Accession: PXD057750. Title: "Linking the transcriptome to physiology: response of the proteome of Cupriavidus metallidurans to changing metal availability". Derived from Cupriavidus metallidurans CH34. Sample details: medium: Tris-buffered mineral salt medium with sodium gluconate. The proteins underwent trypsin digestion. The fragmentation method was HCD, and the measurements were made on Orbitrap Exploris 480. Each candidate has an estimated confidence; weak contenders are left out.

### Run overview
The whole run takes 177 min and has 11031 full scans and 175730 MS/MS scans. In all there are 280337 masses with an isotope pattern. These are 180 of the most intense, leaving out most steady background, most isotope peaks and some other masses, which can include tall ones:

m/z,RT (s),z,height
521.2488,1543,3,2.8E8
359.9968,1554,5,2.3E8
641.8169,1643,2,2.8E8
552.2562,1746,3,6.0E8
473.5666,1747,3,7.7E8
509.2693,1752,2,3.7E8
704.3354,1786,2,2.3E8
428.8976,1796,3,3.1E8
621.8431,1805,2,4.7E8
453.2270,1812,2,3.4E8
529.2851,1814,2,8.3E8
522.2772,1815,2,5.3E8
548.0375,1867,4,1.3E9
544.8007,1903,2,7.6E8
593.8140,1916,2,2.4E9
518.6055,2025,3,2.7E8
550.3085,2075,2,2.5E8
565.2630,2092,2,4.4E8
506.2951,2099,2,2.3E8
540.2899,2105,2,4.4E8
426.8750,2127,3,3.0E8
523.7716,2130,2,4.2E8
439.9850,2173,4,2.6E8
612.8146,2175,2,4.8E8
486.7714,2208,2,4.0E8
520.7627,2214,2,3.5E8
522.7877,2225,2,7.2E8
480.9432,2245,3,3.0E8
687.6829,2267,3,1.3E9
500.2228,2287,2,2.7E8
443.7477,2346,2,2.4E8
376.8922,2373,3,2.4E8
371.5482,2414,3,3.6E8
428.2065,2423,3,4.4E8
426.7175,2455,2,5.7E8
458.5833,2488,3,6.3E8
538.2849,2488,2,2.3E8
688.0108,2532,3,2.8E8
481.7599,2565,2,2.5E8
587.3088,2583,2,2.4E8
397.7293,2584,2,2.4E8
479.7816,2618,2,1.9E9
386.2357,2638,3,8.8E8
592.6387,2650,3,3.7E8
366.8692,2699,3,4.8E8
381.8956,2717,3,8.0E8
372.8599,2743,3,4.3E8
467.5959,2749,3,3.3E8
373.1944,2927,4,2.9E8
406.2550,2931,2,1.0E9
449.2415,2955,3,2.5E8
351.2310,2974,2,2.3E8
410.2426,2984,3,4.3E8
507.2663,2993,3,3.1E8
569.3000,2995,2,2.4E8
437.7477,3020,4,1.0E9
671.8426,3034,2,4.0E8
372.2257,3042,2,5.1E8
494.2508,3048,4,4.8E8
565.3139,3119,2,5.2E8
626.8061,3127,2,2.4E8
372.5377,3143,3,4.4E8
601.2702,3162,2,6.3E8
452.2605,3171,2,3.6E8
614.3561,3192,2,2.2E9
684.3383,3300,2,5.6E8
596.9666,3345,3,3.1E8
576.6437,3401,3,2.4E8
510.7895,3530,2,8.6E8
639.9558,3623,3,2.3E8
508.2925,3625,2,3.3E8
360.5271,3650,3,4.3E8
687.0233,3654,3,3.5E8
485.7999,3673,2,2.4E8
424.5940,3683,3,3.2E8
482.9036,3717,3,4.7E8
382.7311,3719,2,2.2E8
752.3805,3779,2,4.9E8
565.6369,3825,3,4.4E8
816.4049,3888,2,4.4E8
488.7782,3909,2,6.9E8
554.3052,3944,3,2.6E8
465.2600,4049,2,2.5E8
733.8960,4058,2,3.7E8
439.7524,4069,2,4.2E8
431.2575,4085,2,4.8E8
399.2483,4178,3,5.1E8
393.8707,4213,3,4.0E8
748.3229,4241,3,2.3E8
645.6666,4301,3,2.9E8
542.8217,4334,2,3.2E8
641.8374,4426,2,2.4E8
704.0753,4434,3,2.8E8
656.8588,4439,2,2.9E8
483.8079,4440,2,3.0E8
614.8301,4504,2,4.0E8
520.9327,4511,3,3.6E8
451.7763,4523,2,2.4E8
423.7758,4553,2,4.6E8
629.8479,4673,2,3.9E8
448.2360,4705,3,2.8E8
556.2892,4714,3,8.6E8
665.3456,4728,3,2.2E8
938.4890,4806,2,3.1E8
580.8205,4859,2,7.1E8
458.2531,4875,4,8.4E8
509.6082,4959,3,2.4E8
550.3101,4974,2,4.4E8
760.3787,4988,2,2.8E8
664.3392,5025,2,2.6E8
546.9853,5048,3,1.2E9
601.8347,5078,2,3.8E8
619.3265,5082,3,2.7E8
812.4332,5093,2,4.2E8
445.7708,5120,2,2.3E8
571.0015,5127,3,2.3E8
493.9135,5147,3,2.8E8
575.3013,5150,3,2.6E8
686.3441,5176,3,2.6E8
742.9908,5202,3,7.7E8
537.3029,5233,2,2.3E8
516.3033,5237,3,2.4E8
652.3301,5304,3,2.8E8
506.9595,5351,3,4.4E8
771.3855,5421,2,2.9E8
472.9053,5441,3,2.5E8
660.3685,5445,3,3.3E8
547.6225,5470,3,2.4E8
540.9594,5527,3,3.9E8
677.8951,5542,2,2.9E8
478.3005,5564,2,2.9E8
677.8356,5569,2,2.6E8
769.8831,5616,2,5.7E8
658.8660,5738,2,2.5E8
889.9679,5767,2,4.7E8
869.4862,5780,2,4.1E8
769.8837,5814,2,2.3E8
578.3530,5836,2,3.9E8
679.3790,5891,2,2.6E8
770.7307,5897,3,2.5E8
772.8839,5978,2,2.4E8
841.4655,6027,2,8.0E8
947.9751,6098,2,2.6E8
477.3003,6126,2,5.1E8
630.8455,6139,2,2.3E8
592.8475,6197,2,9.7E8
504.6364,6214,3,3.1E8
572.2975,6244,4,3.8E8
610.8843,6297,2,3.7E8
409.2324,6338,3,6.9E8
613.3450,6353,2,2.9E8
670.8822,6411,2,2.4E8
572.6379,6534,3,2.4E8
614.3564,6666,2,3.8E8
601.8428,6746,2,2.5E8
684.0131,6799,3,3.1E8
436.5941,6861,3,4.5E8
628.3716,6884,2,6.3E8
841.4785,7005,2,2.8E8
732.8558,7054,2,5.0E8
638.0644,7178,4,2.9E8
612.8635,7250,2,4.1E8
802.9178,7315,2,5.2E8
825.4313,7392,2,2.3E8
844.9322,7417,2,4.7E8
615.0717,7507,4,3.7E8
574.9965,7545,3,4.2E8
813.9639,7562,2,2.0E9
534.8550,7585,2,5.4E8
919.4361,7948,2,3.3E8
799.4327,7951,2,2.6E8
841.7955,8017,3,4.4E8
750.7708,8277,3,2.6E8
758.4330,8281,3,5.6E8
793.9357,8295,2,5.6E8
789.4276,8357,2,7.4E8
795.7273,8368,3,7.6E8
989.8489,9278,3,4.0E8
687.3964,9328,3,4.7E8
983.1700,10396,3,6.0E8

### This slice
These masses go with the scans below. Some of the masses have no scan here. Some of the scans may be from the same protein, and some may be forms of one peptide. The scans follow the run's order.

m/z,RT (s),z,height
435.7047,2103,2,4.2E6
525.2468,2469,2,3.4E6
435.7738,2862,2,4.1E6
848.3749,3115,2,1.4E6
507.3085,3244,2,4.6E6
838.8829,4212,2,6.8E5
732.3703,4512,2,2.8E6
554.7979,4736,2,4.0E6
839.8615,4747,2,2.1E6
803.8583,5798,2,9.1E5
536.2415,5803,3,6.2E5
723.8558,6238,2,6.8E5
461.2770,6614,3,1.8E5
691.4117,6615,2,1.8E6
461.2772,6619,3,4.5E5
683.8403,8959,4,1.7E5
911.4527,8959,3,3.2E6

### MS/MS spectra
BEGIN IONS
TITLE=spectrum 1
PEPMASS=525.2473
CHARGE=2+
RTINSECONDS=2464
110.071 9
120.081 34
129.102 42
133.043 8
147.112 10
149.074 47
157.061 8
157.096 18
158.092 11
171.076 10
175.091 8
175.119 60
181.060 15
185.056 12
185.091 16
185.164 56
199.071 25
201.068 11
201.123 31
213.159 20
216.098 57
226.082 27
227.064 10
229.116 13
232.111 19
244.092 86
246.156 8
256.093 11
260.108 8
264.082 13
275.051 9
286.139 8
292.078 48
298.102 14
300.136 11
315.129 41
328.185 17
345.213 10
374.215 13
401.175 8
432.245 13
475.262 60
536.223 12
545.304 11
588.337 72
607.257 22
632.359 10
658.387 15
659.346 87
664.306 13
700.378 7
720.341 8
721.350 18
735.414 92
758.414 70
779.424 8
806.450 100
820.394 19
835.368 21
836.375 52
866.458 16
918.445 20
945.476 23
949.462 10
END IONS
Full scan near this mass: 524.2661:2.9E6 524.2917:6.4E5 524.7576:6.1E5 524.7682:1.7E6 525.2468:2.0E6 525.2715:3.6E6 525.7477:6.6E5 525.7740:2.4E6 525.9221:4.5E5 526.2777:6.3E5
Peak assignments: {"immonium C(cam)": 133.043, "y1-NH3": 158.092, "y1": 175.119, "a2": 264.082, "b2": 292.078, "y3-NH3": 401.175, "y6": 659.346, "y7": 758.414, "y8": 918.445}
Putative peptide: MC[+57.0215]VAGLNER
Reliability: high
Protein: Tyrosine aminotransferase, tyrosine-repressible, PLP-dependent (tyrB, Q1LDI7)
Likely also present: VLDLAC[+57.0215]GSGR (2+), giving b2 213.159, b3 328.185, y5 536.223, y6 607.257, y7 720.341, y8 835.368

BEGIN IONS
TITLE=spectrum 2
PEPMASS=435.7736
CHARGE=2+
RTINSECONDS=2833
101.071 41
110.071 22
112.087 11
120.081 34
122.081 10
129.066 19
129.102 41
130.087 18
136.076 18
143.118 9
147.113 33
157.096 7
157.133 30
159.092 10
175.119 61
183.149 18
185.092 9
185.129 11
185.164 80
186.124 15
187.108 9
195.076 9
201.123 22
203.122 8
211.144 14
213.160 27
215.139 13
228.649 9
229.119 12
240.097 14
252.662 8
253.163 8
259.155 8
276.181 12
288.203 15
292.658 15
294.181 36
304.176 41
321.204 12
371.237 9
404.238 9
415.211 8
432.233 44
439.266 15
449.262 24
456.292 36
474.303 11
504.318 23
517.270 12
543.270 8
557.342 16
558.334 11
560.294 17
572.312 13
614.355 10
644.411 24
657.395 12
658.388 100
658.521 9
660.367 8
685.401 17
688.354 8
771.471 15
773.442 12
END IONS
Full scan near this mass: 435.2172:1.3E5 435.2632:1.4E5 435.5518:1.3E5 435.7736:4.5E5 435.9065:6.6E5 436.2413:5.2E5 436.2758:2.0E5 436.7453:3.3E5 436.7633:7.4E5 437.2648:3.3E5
Peak assignments: {"immonium R-NH3": 112.087, "y1": 175.119, "a2": 185.164, "b2": 213.160, "y4++": 228.649, "y2": 288.203, "y4-NH3": 439.266, "y4": 456.292, "y5": 557.342, "y6": 658.388, "y7": 771.471}
Putative peptide: VLTTPALR
Reliability: fairly high
Protein: Tyrosine aminotransferase, tyrosine-repressible, PLP-dependent (tyrB, Q1LDI7)
Likely also present: RFQQQNPLFK (3+), giving y1 147.113, y2 294.181, b2 304.176, b3 432.233, y4 504.318, b4 560.294, b5 688.354

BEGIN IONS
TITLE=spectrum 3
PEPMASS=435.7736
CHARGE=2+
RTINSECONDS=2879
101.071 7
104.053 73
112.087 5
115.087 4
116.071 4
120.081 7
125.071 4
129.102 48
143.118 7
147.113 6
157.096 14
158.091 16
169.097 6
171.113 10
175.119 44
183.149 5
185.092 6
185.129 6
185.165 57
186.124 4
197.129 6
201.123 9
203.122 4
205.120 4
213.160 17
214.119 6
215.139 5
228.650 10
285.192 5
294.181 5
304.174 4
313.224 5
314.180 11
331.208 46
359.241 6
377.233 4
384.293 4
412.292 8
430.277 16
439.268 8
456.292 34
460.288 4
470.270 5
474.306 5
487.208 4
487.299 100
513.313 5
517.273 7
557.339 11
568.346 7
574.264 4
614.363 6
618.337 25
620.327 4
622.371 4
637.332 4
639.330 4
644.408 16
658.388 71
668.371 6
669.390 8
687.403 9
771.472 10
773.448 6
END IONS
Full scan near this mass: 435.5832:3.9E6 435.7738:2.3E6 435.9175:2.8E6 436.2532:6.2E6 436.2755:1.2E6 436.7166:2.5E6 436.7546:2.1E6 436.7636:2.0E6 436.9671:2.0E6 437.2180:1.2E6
The same precursor as scan 2. The peaks in common include scan 2's b2, y1, y4, y4++, y5, y6 and y7.
Peak assignments: {"immonium R-NH3": 112.087, "y1-NH3": 158.091, "y1": 175.119, "a2": 185.165, "b2": 213.160, "y4++": 228.650, "y3": 359.241, "y7-H2O++": 377.233, "y4-NH3": 439.268, "y4": 456.292, "y5": 557.339, "y6": 658.388, "y7": 771.472}
Putative peptide: VLTTPALR
Reliability: fairly high
Protein: Tyrosine aminotransferase, tyrosine-repressible, PLP-dependent (tyrB, Q1LDI7)

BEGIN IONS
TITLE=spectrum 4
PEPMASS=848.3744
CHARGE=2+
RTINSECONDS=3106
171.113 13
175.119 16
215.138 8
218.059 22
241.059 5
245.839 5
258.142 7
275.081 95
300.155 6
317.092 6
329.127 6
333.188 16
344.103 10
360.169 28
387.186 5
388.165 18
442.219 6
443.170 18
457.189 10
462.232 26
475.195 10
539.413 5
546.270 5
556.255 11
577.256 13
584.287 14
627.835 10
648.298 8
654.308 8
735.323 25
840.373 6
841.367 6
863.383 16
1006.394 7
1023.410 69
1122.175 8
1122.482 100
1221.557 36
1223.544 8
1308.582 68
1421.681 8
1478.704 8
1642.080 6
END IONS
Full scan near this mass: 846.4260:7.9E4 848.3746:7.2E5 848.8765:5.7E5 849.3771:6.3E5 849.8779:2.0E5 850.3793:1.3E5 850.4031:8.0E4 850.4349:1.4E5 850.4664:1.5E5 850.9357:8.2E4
Peak assignments: {"internal GL": 171.113, "y1": 175.119, "b2": 218.059, "internal GLS": 258.142, "b3": 275.081, "y3": 333.188, "a4": 360.169, "b4": 388.165, "b5-H2O": 457.189, "y4": 462.232, "b5": 475.195, "b6-H2O": 556.255, "y5": 577.256, "y6": 648.298, "y7": 735.323, "y8": 863.383, "y9-NH3": 1006.394, "y9": 1023.410, "y10": 1122.482, "y11": 1221.557, "y12": 1308.582, "y13": 1421.681, "y14": 1478.704}
Putative peptide: C[+57.0215]GGLSVVC[+57.0215]QSADEASR
Reliability: high
Protein: Tyrosine aminotransferase, tyrosine-repressible, PLP-dependent (tyrB, Q1LDI7)

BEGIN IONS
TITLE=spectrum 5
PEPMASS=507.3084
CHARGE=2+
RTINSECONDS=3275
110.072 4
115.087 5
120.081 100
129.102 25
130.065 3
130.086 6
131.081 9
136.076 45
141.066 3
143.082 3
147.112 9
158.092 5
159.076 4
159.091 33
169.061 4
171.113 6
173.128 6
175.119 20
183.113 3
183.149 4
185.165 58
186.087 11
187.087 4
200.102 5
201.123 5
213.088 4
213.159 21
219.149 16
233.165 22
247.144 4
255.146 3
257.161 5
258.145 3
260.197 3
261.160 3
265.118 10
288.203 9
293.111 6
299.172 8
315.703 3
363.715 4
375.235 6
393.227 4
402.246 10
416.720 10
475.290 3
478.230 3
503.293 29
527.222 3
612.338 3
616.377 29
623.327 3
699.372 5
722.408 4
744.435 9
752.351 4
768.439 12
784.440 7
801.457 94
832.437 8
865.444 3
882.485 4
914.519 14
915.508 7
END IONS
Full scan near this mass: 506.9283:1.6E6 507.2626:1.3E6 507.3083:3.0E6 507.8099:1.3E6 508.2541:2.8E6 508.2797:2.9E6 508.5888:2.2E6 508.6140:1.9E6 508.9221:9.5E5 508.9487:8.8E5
Peak assignments: {"y1-NH3": 158.092, "y1": 175.119, "a2": 185.165, "b2": 213.159, "y2-NH3": 257.161, "internal LGQ": 299.172, "y7-H2O++": 363.715, "y4": 402.246, "y5": 503.293, "y6": 616.377, "y7": 744.435, "y8": 801.457}
Putative peptide: VLGQLTGAVR
Reliability: high
Protein: Tyrosine aminotransferase, tyrosine-repressible, PLP-dependent (tyrB, Q1LDI7)

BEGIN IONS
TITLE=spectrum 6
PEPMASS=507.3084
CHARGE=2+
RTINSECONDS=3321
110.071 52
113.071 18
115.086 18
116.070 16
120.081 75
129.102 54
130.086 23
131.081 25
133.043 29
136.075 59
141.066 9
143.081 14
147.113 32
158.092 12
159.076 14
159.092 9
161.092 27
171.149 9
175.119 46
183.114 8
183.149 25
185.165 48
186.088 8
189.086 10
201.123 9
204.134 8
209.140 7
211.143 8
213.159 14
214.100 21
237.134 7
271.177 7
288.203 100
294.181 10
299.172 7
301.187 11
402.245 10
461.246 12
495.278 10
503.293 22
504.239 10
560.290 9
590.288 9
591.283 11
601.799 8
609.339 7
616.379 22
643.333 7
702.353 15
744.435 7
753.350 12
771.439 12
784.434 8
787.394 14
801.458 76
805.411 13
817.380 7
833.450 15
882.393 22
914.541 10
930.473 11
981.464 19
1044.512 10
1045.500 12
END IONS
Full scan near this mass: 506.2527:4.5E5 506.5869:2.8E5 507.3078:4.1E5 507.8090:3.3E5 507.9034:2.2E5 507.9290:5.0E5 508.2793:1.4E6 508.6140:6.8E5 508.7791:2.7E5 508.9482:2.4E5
Same precursor as scan 5. Shared peaks include scan 5's b2, y1, y4, y5, y6, y7 and y8.
Peak assignments: {"y1-NH3": 158.092, "y1": 175.119, "a2": 185.165, "b2": 213.159, "internal LGQ": 299.172, "y4": 402.245, "y5": 503.293, "y6": 616.379, "y7": 744.435, "y8-NH3": 784.434, "y8": 801.458, "y9": 914.541}
Putative peptide: VLGQLTGAVR
Reliability: high
Protein: Tyrosine aminotransferase, tyrosine-repressible, PLP-dependent (tyrB, Q1LDI7)

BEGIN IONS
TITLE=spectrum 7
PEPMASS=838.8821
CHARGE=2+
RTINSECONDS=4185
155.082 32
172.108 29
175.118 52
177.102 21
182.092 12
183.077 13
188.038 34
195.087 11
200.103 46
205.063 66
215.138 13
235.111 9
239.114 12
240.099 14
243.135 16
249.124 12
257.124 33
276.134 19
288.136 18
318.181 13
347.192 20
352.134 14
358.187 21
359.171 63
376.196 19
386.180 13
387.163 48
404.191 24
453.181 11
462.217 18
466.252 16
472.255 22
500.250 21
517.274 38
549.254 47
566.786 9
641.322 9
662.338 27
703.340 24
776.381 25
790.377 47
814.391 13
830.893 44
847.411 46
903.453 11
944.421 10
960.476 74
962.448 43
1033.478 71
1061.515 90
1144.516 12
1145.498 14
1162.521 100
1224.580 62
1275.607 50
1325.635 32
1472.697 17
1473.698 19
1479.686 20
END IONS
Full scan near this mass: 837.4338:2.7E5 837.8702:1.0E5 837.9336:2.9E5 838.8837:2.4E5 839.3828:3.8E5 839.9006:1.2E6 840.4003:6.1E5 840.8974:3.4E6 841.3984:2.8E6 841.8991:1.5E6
Peak assignments: {"y1": 175.118, "b2": 205.063, "b3-CH4SO": 288.136, "b3": 352.134, "b4": 453.181, "y4-NH3": 500.250, "y4": 517.274, "y6": 703.340, "y7": 790.377, "y8": 903.453, "y9": 960.476, "y10": 1061.515, "y11": 1224.580, "y12": 1325.635, "y13": 1472.697, "y13 13C": 1473.698}
Putative peptide: GM[+15.9949]FTYTGLSADQVDR
Reliability: high
Protein: Tyrosine aminotransferase, tyrosine-repressible, PLP-dependent (tyrB, Q1LDI7)

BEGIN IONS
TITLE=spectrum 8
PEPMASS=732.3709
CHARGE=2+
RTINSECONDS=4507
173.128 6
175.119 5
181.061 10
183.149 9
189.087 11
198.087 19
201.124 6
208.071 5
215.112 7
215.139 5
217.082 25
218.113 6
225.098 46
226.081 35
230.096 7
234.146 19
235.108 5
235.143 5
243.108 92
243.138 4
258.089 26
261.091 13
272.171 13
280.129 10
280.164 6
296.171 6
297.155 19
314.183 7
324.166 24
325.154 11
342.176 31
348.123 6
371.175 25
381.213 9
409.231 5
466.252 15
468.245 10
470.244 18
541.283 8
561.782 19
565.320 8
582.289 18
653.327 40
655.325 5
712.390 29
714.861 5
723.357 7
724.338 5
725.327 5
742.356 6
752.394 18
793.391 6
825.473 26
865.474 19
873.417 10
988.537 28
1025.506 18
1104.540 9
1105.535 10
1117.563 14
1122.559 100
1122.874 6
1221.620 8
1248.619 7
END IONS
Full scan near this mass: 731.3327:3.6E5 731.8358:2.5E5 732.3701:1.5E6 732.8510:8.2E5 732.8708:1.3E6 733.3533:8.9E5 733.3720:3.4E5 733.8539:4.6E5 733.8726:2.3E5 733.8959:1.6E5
Peak assignments: {"a2": 215.112, "b2-H2O": 225.098, "b2-NH3": 226.081, "internal PC[+57.0215]-CO": 230.096, "y2": 234.146, "internal SF": 235.108, "b2": 243.108, "internal PC[+57.0215]": 258.089, "a3": 314.183, "b3-H2O": 324.166, "b3-NH3": 325.154, "b3": 342.176, "internal PC[+57.0215]L": 371.175, "y3": 381.213, "y4": 468.245, "internal VPC[+57.0215]L": 470.244, "internal PC[+57.0215]LVA": 541.283, "y10++": 561.782, "y5": 582.289, "y6": 653.327, "internal PC[+57.0215]LVAN": 655.325, "precursor-H2O++": 723.357, "y7": 752.394, "y8": 865.474, "y9": 1025.506, "y10-H2O": 1104.540, "y10-NH3": 1105.535, "y10": 1122.559, "y11": 1221.620}
Putative peptide: QNVPC[+57.0215]LVANSFSK
Reliability: high
Protein: Tyrosine aminotransferase, tyrosine-repressible, PLP-dependent (tyrB, Q1LDI7)

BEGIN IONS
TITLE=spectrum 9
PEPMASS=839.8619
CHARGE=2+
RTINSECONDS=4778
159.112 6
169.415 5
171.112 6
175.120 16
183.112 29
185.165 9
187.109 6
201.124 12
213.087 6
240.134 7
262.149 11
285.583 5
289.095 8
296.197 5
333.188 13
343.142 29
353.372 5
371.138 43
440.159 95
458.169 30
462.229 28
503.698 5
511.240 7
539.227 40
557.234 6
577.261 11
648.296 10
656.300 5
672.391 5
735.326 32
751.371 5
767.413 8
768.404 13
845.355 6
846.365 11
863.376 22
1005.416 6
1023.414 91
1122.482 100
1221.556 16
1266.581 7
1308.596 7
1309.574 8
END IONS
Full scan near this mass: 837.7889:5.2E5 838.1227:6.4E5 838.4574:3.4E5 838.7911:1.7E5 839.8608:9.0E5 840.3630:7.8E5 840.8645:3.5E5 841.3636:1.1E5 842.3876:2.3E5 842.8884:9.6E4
Against scan 4, this peptide measures about 17.03 Da lighter. Recurring here: that scan's y5, y6, y7, y8, y9, y10, y11 and y12. Shifted by that mass: that scan's b4 to 371.138, b5 to 458.169.
Peak assignments: {"internal SV-CO": 159.112, "internal GL": 171.112, "y1": 175.120, "internal LS-H2O": 183.112, "internal SV": 187.109, "internal LS": 201.124, "y2": 262.149, "internal C[+57.0215]Q": 289.095, "y3": 333.188, "a4": 343.142, "b4": 371.138, "b5-H2O": 440.159, "b5": 458.169, "y4": 462.229, "y9-NH3++": 503.698, "b6-H2O": 539.227, "b6": 557.234, "y5": 577.261, "y6": 648.296, "b7": 656.300, "y7": 735.326, "y8-NH3": 846.365, "y8": 863.376, "y9-H2O": 1005.416, "y9": 1023.414, "y10": 1122.482, "y11": 1221.556, "y12": 1308.596}
Putative peptide: C[+39.9949]GGLSVVC[+57.0215]QSADEASR
Reliability: medium
Protein: Tyrosine aminotransferase, tyrosine-repressible, PLP-dependent (tyrB, Q1LDI7), if the peptide is right

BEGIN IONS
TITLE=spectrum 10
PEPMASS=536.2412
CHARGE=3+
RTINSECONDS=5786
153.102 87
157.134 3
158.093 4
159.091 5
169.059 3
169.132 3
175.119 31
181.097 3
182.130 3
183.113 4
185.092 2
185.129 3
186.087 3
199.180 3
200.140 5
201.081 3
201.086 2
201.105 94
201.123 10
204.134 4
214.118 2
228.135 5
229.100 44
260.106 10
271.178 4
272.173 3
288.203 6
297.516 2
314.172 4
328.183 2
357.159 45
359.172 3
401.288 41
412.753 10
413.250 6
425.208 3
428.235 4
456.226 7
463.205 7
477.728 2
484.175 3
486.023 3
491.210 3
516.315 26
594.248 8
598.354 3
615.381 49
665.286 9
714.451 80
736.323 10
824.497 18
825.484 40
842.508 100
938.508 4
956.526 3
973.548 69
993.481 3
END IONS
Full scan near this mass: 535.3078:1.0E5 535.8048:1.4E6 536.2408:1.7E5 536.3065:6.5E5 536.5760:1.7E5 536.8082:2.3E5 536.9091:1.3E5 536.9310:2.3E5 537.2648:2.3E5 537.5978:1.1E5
Peak assignments: {"a2": 158.093, "immonium W": 159.091, "b2-NH3": 169.059, "y1": 175.119, "b2": 186.087, "y7++": 425.208, "y3": 463.205, "y4": 594.248, "y5": 665.286, "y6": 736.323}
Putative peptide: ANWEQELAAMC[+57.0215]QR
Reliability: fairly high
Protein: Tyrosine aminotransferase, tyrosine-repressible, PLP-dependent (tyrB, Q1LDI7)

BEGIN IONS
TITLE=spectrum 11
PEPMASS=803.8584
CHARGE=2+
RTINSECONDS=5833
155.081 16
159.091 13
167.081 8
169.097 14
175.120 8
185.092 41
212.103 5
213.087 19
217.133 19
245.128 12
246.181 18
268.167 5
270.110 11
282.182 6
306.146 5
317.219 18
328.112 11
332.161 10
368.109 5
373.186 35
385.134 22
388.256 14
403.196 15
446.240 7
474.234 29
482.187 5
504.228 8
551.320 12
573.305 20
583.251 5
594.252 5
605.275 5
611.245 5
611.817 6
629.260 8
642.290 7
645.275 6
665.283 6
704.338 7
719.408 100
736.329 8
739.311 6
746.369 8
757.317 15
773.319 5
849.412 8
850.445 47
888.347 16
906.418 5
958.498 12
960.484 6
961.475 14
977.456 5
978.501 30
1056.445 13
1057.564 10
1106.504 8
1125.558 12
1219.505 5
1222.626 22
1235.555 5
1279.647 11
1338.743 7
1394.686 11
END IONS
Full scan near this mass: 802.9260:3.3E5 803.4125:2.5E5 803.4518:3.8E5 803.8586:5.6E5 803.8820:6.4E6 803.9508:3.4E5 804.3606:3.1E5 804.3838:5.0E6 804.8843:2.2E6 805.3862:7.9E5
Same neutral mass as scan 10, at another charge. Recurring here: that scan's y1, y4, y5 and y6.
Peak assignments: {"immonium W": 159.091, "y1": 175.120, "y4": 594.252, "b5": 629.260, "y5": 665.283, "y6": 736.329, "y7": 849.412, "y9": 1106.504, "y10": 1235.555}
Putative peptide: ANWEQELAAMC[+57.0215]QR
Reliability: fairly high
Protein: Tyrosine aminotransferase, tyrosine-repressible, PLP-dependent (tyrB, Q1LDI7)

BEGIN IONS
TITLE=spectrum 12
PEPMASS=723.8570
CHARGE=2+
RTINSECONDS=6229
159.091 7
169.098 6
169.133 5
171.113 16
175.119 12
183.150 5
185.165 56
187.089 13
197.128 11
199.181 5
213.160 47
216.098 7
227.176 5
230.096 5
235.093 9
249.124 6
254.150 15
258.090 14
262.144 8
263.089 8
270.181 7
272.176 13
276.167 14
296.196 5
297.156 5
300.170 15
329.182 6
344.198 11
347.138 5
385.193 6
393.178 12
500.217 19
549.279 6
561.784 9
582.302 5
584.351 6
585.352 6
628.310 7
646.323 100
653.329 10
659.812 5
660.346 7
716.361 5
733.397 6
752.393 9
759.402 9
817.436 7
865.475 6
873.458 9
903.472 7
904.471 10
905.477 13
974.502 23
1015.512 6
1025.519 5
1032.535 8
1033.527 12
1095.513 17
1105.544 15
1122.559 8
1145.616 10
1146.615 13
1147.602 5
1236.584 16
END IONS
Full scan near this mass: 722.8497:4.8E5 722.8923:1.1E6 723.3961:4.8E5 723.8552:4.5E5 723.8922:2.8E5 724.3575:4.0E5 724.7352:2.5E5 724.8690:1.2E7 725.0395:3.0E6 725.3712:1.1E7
Against scan 8, this peptide measures about 17.03 Da lighter. Shared peaks include scan 8's y6, y7, y8, y9, y10 and y10++.
Peak assignments: {"a3": 297.156, "y10++": 561.784, "y6": 653.329, "y7": 752.393, "y8": 865.475, "y9": 1025.519, "y10-NH3": 1105.544, "y10": 1122.559}
Putative peptide: [-17.0265]-QNVPC[+57.0215]LVANSFSK
Reliability: fairly high
Protein: Tyrosine aminotransferase, tyrosine-repressible, PLP-dependent (tyrB, Q1LDI7)

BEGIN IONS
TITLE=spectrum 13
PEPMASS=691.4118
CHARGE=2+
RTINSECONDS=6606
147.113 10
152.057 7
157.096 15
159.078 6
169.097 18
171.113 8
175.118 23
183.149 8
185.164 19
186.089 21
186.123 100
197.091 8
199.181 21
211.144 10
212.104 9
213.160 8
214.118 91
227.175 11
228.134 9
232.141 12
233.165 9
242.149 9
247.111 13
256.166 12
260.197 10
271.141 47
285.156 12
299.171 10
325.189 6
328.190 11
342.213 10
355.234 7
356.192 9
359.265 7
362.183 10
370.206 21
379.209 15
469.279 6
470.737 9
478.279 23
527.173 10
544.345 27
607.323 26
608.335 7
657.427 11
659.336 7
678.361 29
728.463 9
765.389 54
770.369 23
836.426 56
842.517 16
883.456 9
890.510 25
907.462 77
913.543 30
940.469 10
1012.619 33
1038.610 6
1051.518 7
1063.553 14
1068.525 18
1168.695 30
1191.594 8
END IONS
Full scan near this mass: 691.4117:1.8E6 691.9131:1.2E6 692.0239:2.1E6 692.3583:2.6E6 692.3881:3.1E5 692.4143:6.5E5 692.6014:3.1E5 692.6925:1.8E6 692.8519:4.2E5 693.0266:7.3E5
Peak assignments: {"y1": 147.113, "a2": 186.123, "b2-NH3": 197.091, "b2": 214.118, "internal AIG": 242.149, "internal VGV": 256.166, "y2": 260.197, "b3": 271.141, "internal VAN": 285.156, "internal NAI": 299.171, "a4": 342.213, "internal VGVV": 355.234, "internal VANA": 356.192, "y3": 359.265, "b4": 370.206, "b5": 469.279, "y5": 544.345, "y6": 657.427, "y7": 728.463, "y8": 842.517, "y9": 913.543, "y10": 1012.619, "y12": 1168.695}
Putative peptide: NVGVVANAIGQVLK
Reliability: high
Protein: Tyrosine aminotransferase, tyrosine-repressible, PLP-dependent (tyrB, Q1LDI7)

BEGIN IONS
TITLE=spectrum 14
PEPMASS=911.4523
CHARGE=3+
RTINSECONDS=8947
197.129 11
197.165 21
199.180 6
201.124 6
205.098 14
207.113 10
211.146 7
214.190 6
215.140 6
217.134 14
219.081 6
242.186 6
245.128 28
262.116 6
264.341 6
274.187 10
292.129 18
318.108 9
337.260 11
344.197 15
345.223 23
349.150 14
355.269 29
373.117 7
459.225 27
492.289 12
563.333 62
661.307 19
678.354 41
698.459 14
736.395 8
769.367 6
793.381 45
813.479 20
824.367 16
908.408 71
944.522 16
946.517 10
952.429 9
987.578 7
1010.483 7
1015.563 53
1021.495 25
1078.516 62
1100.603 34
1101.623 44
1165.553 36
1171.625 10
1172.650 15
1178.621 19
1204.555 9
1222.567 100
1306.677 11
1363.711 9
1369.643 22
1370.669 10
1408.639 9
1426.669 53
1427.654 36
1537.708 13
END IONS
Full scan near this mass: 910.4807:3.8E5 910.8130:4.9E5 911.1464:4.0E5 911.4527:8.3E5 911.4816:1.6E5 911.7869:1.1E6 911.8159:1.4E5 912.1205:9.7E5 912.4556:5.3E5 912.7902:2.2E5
Peak assignments: {"internal GF": 205.098, "internal LP": 211.146, "a2": 214.190, "internal PF-CO": 217.134, "b2": 242.186, "internal PF": 245.128, "internal GFG": 262.116, "y2": 274.187, "internal YQ": 292.129, "b3-H2O": 337.260, "internal PFV": 344.197, "y3": 345.223, "internal YQG": 349.150, "b3": 355.269, "internal PFVD": 459.225, "y4": 492.289, "y5": 563.333, "y6": 678.354, "b6": 698.459, "y7": 793.381, "b7": 813.479, "y8": 908.408, "b8": 944.522, "b9": 1015.563, "y9": 1021.495, "y10": 1078.516, "y11": 1165.553, "b10": 1178.621, "y12-H2O": 1204.555, "y12": 1222.567, "b11": 1306.677, "b12": 1363.711, "y13": 1369.643, "y14-H2O": 1408.639, "y14": 1426.669, "y15-NH3": 1537.708}
Putative peptide: KLLPFVDMAYQGFGSGLDDDAFAVR
Reliability: high
Protein: Tyrosine aminotransferase, tyrosine-repressible, PLP-dependent (tyrB, Q1LDI7)

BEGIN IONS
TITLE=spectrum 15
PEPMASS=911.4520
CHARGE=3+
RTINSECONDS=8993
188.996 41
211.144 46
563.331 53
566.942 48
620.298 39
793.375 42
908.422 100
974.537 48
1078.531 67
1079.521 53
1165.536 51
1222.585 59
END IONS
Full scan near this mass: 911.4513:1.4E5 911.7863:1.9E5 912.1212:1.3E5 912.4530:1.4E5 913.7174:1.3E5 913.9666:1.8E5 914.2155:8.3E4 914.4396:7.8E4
The same precursor as scan 14. The peaks in common include scan 14's y5, y7, y8, y10, y11 and y12.
Peak assignments: {"internal LP": 211.144, "y5": 563.331, "y7": 793.375, "y8": 908.422, "y10": 1078.531, "y11": 1165.536, "y12": 1222.585}
Putative peptide: KLLPFVDMAYQGFGSGLDDDAFAVR
Reliability: fairly high
Protein: Tyrosine aminotransferase, tyrosine-repressible, PLP-dependent (tyrB, Q1LDI7)

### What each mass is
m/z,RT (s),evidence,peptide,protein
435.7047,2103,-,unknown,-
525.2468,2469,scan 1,MC[+57.0215]VAGLNER,tyrB
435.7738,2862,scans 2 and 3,VLTTPALR,tyrB
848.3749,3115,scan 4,C[+57.0215]GGLSVVC[+57.0215]QSADEASR,tyrB
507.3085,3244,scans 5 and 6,VLGQLTGAVR,tyrB
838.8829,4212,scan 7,GM[+15.9949]FTYTGLSADQVDR,tyrB
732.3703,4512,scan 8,QNVPC[+57.0215]LVANSFSK,tyrB
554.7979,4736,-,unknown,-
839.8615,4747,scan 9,C[+39.9949]GGLSVVC[+57.0215]QSADEASR (uncertain),"tyrB, if the peptide is right"
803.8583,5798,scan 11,ANWEQELAAMC[+57.0215]QR,tyrB
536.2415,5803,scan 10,ANWEQELAAMC[+57.0215]QR,tyrB
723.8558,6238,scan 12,[-17.0265]-QNVPC[+57.0215]LVANSFSK,tyrB
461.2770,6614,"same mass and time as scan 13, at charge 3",NVGVVANAIGQVLK,tyrB
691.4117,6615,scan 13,NVGVVANAIGQVLK,tyrB
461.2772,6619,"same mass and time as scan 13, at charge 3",NVGVVANAIGQVLK,tyrB
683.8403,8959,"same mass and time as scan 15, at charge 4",KLLPFVDMAYQGFGSGLDDDAFAVR,tyrB
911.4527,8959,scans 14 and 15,KLLPFVDMAYQGFGSGLDDDAFAVR,tyrB

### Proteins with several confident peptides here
- Scans 1, 2, 3, 4, 5, 6, 7, 8, 10, 11, 12, 13, 14 and 15: 9 peptides of Tyrosine aminotransferase, tyrosine-repressible, PLP-dependent (tyrB, Q1LDI7). These scans cover residues 205-229, 234-246, 255-280, 297-317, 346-360 and 375-397 of its 398 residues. Scan 9 may belong here too.